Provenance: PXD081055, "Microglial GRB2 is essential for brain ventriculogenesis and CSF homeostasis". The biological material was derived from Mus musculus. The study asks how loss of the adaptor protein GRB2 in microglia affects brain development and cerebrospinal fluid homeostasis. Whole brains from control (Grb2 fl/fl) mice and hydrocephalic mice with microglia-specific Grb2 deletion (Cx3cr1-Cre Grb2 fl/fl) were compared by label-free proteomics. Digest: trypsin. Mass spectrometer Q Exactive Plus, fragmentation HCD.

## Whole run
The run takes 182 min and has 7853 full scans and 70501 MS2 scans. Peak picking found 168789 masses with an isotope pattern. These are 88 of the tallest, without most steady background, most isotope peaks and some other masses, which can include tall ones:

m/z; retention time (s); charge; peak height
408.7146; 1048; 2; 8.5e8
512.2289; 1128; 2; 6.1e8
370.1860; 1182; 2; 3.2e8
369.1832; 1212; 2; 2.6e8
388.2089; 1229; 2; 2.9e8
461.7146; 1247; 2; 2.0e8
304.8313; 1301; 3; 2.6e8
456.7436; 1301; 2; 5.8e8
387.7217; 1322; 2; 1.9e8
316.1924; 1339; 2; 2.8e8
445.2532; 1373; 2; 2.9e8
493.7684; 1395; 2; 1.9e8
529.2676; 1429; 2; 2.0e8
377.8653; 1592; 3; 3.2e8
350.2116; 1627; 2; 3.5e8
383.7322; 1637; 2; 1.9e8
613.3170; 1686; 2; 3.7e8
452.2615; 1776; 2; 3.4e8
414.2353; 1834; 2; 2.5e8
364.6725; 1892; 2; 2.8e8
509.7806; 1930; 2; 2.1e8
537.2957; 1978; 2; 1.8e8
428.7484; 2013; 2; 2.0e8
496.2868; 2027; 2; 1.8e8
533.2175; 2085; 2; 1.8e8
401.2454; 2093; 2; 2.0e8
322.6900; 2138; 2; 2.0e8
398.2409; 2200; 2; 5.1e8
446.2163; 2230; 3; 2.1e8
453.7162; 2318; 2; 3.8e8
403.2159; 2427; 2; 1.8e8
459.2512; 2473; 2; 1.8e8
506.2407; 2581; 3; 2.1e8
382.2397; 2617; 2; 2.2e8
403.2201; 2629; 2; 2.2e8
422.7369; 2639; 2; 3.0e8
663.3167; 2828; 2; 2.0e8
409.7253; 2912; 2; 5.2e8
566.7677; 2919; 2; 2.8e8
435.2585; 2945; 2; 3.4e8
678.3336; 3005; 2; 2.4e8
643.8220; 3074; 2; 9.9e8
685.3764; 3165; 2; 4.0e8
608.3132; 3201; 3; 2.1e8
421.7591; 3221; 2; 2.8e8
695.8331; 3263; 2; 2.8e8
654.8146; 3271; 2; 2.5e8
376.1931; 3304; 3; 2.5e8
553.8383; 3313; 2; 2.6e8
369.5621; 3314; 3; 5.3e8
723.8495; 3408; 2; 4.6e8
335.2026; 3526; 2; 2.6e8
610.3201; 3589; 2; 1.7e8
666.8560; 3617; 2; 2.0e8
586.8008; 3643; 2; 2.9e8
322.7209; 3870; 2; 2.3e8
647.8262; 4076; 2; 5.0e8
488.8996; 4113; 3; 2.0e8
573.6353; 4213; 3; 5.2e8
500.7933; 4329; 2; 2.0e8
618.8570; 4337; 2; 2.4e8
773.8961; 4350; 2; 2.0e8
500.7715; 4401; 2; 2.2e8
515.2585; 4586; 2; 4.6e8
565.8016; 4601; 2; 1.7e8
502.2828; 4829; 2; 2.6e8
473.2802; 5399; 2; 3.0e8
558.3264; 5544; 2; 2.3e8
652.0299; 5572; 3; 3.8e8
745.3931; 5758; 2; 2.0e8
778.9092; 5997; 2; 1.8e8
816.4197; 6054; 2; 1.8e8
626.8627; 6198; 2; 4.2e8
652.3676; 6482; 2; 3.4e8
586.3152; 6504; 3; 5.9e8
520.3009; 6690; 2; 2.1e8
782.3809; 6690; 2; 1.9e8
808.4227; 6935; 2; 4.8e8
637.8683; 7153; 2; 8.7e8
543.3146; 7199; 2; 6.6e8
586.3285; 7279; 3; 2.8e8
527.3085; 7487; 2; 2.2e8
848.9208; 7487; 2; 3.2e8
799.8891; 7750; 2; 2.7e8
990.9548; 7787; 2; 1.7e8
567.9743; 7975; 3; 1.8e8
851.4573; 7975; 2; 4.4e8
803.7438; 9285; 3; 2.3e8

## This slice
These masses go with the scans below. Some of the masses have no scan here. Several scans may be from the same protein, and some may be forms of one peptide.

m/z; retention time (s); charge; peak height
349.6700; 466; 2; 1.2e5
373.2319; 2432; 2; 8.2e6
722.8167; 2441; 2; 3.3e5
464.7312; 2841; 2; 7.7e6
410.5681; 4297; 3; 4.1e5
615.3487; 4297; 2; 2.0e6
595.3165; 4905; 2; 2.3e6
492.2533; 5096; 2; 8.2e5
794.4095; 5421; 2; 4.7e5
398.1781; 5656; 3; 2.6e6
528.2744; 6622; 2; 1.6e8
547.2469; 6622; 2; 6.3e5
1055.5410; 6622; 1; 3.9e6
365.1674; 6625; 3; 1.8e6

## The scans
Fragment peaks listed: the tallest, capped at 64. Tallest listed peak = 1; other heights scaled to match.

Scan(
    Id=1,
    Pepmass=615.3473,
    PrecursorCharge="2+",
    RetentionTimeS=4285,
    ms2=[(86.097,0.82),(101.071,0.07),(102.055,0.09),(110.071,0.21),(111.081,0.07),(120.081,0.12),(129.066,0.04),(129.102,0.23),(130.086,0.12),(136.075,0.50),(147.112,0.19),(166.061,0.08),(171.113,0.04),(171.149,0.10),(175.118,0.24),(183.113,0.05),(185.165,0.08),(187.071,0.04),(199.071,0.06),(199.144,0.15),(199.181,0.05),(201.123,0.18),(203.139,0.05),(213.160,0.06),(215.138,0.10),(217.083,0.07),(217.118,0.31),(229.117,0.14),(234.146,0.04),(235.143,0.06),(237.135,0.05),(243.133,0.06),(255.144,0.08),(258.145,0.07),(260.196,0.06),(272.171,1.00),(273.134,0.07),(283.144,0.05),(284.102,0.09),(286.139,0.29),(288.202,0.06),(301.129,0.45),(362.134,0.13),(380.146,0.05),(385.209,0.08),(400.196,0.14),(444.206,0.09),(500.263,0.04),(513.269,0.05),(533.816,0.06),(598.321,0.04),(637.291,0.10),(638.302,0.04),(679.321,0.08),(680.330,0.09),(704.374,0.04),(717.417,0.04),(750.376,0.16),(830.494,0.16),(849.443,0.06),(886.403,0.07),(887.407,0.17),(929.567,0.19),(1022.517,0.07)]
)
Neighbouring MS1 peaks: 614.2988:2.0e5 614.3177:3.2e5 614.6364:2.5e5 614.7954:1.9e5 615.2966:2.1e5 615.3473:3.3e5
Assigned peaks:
86.097: L/I immonium
101.071: Q immonium
102.055: E immonium
110.071: H immonium
129.102: y1-H2O
130.086: y1-NH3
136.075: Y immonium
147.112: y1
260.196: y2
273.134: a2
301.129: b2
400.196: b3
533.816: y9++
717.417: y6
830.494: y7
929.567: y8
Likeliest peptide: YHVLQESLIK
Estimated confidence: confident, 99%

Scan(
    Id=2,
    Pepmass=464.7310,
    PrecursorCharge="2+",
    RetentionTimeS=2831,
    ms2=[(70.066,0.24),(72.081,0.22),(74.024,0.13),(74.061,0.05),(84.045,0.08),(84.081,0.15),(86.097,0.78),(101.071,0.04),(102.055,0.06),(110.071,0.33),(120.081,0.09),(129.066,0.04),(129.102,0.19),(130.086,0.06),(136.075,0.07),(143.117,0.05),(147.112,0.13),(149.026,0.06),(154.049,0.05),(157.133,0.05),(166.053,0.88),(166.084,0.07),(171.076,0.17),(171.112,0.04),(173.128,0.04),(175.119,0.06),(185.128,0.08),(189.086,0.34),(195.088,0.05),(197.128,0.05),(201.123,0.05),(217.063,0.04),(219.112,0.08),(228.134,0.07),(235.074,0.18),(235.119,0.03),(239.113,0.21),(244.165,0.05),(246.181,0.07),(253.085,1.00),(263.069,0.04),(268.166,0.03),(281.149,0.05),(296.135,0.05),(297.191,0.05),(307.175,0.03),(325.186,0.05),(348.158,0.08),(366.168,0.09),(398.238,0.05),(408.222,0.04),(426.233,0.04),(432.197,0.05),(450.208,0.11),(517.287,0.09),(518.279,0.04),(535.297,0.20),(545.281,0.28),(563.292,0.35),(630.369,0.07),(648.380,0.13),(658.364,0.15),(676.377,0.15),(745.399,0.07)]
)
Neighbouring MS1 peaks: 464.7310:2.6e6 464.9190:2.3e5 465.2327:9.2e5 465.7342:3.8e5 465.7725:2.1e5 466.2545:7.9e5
Assigned peaks:
70.066: P immonium
74.061: T immonium
86.097: L/I immonium
102.055: y1-CH4SO
110.071: H immonium
143.117: internal GI-CO
166.053: y1
171.112: internal GI
173.128: internal LS-CO
189.086: y2-CH4SO
201.123: internal LS
235.074: y2-H2O
239.113: b2
253.085: y2
268.166: internal PGI
296.135: b3
325.186: internal GPGI
348.158: y3-H2O
366.168: y3
432.197: b5-H2O
450.208: b5
535.297: a6
545.281: b6-H2O
563.292: b6
648.380: a7
658.364: b7-H2O
676.377: b7
745.399: b8-H2O
Likeliest peptide: HTGPGILSM[Oxidation]
Estimated confidence: likely, 80%
Alternatives: HTGPGLLSM[Oxidation] [unlikely, 15%]
These differ only by I and L, which have the same mass.

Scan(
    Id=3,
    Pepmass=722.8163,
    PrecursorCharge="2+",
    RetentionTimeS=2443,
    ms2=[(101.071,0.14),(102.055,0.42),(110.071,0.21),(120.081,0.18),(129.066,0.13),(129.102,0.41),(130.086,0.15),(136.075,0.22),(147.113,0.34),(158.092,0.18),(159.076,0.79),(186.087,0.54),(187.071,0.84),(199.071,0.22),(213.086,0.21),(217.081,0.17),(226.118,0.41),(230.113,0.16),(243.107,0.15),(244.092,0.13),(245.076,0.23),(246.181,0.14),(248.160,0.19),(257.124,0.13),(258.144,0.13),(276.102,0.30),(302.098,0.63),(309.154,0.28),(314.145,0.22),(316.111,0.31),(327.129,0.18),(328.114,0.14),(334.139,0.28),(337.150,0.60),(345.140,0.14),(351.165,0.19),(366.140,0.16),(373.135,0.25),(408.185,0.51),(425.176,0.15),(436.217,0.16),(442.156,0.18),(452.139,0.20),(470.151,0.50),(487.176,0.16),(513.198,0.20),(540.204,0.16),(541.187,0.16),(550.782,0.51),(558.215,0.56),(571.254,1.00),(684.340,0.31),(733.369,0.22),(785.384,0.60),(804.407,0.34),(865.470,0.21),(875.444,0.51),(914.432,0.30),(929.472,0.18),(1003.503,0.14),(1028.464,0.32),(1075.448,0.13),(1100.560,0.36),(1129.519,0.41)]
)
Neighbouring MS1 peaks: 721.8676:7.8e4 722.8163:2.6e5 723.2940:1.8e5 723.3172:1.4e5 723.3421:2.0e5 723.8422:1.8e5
Assigned peaks:
102.055: E immonium
129.102: y1-H2O
130.086: y1-NH3
136.075: Y immonium
147.113: y1
159.076: a2
187.071: b2
248.160: y2
316.111: b3
327.129: internal ETN-H2O
345.140: internal ETN
408.185: y3
513.198: b5-H2O
571.254: y4
684.340: y5
785.384: y6
914.432: y7
1028.464: y8
1129.519: y9
Likeliest peptide: DAETNETIYC[Carbamidomethyl]TK
Estimated confidence: confident, 99%
Likely interfering peptide: ESEPQAAADATEVK, 2+, precursor 723.34. Ions: b2 217.081, y2 246.181, y7 733.369, y8 804.407, y9 875.444, y10 1003.503, y11 1100.560

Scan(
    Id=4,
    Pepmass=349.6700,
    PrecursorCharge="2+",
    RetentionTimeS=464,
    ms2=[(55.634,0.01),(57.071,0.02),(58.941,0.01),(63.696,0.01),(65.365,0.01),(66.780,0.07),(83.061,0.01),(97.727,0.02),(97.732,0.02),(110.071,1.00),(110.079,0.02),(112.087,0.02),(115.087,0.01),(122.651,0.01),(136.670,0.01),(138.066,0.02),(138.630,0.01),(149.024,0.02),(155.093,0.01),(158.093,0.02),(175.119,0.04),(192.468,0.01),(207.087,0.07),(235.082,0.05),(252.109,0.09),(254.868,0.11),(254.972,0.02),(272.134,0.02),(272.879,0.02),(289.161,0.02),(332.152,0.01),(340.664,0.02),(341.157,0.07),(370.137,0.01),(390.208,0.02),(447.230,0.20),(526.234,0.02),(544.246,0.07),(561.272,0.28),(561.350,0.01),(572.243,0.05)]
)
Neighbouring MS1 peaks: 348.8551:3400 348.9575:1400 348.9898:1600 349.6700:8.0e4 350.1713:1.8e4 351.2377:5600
Assigned peaks:
110.071: H immonium
112.087: R-NH3 immonium
158.093: y1-NH3
175.119: y1
235.082: b2-NH3
252.109: b2
272.134: y3-NH3
289.161: y3
340.664: precursor-H2O++
341.157: precursor-NH3++
390.208: y4
447.230: y5
544.246: y6-NH3
561.272: y6
Likeliest peptide: HNGTGGR
Estimated confidence: confident, 99%

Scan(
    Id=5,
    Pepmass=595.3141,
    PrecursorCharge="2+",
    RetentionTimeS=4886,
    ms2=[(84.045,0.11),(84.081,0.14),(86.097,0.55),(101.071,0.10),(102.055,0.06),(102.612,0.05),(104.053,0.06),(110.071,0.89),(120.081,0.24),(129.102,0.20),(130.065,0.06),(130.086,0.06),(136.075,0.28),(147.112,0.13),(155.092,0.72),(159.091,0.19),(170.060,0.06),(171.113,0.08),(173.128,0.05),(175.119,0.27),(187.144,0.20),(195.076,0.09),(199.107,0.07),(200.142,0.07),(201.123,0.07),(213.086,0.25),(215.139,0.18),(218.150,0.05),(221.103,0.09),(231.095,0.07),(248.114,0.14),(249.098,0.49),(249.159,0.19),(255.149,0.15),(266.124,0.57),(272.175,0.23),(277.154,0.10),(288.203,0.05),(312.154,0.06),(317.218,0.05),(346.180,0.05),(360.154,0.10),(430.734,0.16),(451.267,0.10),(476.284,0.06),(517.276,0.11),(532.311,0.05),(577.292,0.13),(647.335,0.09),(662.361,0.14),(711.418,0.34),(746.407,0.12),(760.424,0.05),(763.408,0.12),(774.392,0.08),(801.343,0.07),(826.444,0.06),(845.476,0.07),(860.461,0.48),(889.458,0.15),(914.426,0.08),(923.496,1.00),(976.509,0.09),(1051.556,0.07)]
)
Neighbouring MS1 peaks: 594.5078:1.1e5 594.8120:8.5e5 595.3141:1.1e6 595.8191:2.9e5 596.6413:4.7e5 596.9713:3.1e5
Assigned peaks:
84.045: E-H2O immonium
86.097: L/I immonium
102.055: a1
159.091: W immonium
175.119: y1
213.086: b2-H2O
231.095: b2
288.203: y2
312.154: b3-H2O
430.734: y7++
476.284: y4
662.361: y5
763.408: y6
860.461: y7
Likeliest peptide: ETVPTWSTIR
Estimated confidence: confident, 99%

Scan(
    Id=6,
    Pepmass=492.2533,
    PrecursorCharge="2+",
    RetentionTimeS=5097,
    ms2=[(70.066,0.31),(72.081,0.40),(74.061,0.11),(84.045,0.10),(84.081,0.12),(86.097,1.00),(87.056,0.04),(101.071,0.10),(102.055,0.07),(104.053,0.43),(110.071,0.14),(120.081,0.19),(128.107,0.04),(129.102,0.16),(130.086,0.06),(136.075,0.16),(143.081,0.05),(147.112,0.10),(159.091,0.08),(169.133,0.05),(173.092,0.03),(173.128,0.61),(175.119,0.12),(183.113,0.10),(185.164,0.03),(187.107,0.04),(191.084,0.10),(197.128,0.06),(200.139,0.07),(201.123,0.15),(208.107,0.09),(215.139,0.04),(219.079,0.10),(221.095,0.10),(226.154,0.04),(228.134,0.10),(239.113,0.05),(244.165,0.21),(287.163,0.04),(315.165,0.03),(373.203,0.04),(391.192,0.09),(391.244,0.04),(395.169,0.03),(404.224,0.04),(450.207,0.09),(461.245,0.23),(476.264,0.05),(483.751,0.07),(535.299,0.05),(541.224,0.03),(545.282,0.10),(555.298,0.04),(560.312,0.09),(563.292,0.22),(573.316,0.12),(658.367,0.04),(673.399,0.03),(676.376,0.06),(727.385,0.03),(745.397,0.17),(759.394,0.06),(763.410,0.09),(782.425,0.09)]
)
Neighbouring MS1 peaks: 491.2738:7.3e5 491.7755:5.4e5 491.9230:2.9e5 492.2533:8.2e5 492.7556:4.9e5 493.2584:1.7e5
Assigned peaks:
70.066: P immonium
74.061: T immonium
86.097: L/I immonium
104.053: M immonium
110.071: H immonium
221.095: y2
239.113: b2
373.203: b8-H2O++
450.207: b5
535.299: a6
545.282: b6-H2O
563.292: b6
658.367: b7-H2O
676.376: b7
727.385: y8-H2O
763.410: b8
Likeliest peptide: HTGPGILSMA
Estimated confidence: possible, 55%
Alternatives: HTGPGLLSMA [unlikely, 10%]
These differ only by I and L, which have the same mass.

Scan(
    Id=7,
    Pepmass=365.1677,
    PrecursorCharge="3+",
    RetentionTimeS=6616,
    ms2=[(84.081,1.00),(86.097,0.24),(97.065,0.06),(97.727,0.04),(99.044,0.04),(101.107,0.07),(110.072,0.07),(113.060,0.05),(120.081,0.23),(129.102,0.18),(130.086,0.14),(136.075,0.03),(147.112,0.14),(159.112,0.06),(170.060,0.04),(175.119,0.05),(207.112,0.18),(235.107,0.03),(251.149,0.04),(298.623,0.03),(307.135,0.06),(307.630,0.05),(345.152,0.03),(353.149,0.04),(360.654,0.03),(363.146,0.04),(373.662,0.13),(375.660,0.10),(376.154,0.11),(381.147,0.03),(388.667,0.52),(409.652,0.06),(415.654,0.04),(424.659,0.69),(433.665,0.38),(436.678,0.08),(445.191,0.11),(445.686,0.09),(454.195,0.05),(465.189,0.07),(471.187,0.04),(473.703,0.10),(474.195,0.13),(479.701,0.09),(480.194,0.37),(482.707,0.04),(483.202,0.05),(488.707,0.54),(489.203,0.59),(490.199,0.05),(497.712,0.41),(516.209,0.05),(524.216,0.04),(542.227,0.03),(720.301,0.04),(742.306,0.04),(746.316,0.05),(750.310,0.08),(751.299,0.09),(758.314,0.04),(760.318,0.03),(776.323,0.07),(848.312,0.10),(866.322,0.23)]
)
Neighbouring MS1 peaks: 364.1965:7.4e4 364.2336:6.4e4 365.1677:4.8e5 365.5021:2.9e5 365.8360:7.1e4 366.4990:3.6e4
Assigned peaks:
84.081: K-NH3 immonium
86.097: L/I immonium
101.107: K immonium
120.081: F immonium
129.102: y1-H2O
130.086: y1-NH3
147.112: y1
159.112: a2
445.191: y7-H2O++
445.686: y7-NH3++
454.195: y7++
488.707: y8-H2O++
489.203: y8-NH3++
497.712: y8++
742.306: y6-H2O
760.318: y6
Likeliest peptide: VSFELFADK with a calcium ion in place of two protons (+37.947 Da) (unlocalised)
Estimated confidence: probable, 90%

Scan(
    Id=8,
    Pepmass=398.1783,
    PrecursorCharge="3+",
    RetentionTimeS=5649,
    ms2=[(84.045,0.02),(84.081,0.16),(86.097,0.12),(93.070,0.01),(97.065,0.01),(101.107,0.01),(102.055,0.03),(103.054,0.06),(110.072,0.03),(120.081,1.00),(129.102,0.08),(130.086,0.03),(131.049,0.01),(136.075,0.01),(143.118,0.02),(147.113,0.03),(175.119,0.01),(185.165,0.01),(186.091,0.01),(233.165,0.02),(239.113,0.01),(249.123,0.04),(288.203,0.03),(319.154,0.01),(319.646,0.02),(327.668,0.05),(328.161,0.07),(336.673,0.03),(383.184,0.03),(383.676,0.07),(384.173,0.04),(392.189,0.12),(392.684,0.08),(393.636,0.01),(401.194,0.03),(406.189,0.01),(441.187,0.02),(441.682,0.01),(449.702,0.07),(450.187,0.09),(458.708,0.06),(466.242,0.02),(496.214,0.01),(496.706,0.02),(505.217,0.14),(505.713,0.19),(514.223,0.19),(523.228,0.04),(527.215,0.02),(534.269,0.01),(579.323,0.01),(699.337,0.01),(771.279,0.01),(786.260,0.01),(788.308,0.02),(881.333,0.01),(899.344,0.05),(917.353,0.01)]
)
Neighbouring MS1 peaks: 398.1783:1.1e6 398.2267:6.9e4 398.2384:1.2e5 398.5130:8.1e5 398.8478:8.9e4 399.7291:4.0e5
Assigned peaks:
84.045: E-H2O immonium
84.081: K-NH3 immonium
86.097: L/I immonium
101.107: K immonium
102.055: E immonium
120.081: F immonium
129.102: y1-H2O
130.086: y1-NH3
147.113: y1
249.123: a2
392.189: y6-H2O++
392.684: y6-NH3++
401.194: y6++
449.702: y7-H2O++
450.187: y7-NH3++
458.708: y7++
514.223: y8-H2O++
523.228: y8++
Likeliest peptide: FEDENFILK, carrying a calcium ion in place of two protons (+37.947 Da) at an undetermined site
Estimated confidence: probable, 90%

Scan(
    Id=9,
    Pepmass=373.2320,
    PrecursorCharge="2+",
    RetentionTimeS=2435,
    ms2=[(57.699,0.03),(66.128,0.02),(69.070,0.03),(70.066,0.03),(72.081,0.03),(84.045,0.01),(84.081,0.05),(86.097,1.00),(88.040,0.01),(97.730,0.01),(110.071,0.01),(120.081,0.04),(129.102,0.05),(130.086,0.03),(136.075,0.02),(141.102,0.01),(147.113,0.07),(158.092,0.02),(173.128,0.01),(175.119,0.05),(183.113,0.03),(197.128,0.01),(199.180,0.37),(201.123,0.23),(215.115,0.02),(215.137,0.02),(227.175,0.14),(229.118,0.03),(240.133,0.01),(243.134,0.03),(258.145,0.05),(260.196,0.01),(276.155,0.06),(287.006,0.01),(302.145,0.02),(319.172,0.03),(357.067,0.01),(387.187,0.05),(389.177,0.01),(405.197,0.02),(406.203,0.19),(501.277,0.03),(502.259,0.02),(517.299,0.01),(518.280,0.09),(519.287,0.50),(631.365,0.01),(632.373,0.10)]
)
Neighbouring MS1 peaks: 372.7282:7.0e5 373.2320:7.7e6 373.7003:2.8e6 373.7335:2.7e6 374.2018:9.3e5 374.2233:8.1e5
Assigned peaks:
86.097: L/I immonium
158.092: y1-NH3
173.128: internal LS-CO
175.119: y1
183.113: internal LS-H2O
199.180: a2
201.123: internal LS
215.115: y2-NH3
227.175: b2
302.145: y3-NH3
319.172: y3
389.177: y4-NH3
406.203: y4
501.277: y5-H2O
502.259: y5-NH3
519.287: y5
632.373: y6
Likeliest peptide: ILLSSGR
Estimated confidence: confident, 99%

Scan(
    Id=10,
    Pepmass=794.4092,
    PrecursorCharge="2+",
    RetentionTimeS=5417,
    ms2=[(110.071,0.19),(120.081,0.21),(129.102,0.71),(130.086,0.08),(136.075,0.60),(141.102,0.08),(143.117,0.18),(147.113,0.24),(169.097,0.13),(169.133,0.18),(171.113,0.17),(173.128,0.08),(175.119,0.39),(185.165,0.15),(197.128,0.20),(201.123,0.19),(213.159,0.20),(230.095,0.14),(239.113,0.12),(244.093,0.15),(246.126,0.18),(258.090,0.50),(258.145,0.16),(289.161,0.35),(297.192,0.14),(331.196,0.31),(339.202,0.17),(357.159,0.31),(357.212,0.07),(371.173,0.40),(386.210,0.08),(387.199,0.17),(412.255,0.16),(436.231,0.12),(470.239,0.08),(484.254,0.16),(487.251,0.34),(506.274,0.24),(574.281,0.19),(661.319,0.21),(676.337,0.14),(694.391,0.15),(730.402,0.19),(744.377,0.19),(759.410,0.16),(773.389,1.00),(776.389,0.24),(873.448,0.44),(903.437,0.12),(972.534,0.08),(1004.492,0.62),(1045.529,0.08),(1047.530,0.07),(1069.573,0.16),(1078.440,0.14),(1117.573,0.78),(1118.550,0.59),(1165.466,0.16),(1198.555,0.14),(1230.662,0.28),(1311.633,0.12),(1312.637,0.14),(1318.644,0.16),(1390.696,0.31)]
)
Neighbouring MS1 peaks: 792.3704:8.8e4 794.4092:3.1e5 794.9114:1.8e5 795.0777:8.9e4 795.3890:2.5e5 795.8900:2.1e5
Assigned peaks:
129.102: a2
130.086: y1-NH3
147.113: y1
258.145: y2-NH3
339.202: b4-H2O
357.212: b4
487.251: y4
574.281: y5
661.319: y6
903.437: y8
1318.644: y12
Likeliest peptide: GVISLSQELSSPDQK
Estimated confidence: probable, 90%
Likely interfering peptide: VPC[Carbamidomethyl]ILMNNTQQLR, 2+, precursor 793.91. Ions: y1 175.119, b2 197.128, b3 357.159, b4 470.239, y6 759.410, y7 873.448, y8 1004.492, y9 1117.573, y10 1230.662, y11 1390.696

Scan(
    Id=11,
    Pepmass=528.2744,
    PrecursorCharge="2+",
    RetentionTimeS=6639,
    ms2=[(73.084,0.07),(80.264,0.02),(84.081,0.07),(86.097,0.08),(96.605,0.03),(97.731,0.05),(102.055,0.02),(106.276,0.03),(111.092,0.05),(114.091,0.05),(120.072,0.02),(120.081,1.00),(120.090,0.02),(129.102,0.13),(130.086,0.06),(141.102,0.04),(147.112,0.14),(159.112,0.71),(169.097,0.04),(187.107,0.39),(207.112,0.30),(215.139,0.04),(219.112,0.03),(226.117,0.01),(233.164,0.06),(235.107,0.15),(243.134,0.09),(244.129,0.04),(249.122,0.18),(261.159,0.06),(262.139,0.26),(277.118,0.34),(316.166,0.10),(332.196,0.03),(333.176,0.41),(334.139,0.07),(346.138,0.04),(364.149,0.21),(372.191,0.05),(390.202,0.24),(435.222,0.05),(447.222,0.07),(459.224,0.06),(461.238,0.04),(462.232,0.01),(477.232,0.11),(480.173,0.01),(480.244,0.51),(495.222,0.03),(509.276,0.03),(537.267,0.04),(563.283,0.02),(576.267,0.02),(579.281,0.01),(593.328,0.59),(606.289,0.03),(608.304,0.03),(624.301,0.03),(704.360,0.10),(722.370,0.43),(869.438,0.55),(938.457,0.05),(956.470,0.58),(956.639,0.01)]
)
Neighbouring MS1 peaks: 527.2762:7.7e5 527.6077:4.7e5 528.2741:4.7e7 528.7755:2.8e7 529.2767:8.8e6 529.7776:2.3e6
Compared with scan 7, the neutral mass is about 37.95 Da lighter. Recurring here: scan 7's y1. Shifted by that mass, divided by the ion's charge: that scan's y6 to 722.370, y7++ to 435.222.
Assigned peaks:
84.081: K-NH3 immonium
86.097: L/I immonium
102.055: E immonium
120.081: F immonium
129.102: y1-H2O
130.086: y1-NH3
147.112: y1
159.112: a2
169.097: b2-H2O
187.107: b2
207.112: internal SF-CO
215.139: internal EL-CO
219.112: internal FA
233.164: internal LF-CO
235.107: internal SF
243.134: internal EL
244.129: y2-H2O
249.122: internal FE-CO
261.159: internal LF
262.139: y2
277.118: internal FE
316.166: b3-H2O
332.196: internal LFA
333.176: y3
334.139: internal FAD
346.138: internal SFE-H2O
364.149: internal SFE
372.191: internal FEL-H2O
390.202: internal FEL
435.222: y7++
447.222: internal LFAD
461.238: internal ELFA
462.232: y4-H2O
477.232: internal SFEL
480.244: y4
537.267: internal FELF
593.328: y5
704.360: y6-H2O
722.370: y6
869.438: y7
938.457: y8-H2O
956.470: y8
Likeliest peptide: VSFELFADK
Estimated confidence: confident, 99%

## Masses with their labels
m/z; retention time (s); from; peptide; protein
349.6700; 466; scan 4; HNGTGGR; Ppia (or a close relative)
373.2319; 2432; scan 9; ILLSSGR; Cct2
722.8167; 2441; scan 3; DAETNETIYC[Carbamidomethyl]TK; Ralgapa1
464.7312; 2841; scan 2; HTGPGILSM[Oxidation] (I or L uncertain); Ppia (or a close relative)
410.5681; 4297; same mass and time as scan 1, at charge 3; YHVLQESLIK; Mtmr9
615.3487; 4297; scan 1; YHVLQESLIK; Mtmr9
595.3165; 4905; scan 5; ETVPTWSTIR; Ralgapa1
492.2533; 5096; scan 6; HTGPGILSMA (uncertain); Ppia (or a close relative), if the peptide is right
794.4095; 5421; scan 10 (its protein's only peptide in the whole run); GVISLSQELSSPDQK; Ap4m1 (rests on one peptide)
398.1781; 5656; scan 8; FEDENFILK with a calcium ion in place of two protons (+37.947 Da) (unlocalised); Ppia
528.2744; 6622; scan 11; VSFELFADK; Ppia
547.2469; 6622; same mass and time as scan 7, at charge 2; VSFELFADK with a calcium ion in place of two protons (+37.947 Da); the site is not settled; Ppia
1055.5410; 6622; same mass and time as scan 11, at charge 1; VSFELFADK; Ppia
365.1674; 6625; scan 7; VSFELFADK and a calcium ion in place of two protons (+37.947 Da), position not fixed by the fragments; Ppia

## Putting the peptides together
- Scans 2, 4, 7, 8 and 11: 4 peptides of Peptidyl-prolyl cis-trans isomerase A (Ppia, P17742). These scans cover residues 20-28, 70-76 and 83-100 of its 164 residues. 2 of the peptides could also come from a close relative. Scan 6 may belong here too.
- Scans 3 and 5: 2 peptides of Ral GTPase-activating protein subunit alpha-1 (Ralgapa1, Q6GYP7). These scans cover residues 284-295 and 1665-1674 of its 2035 residues.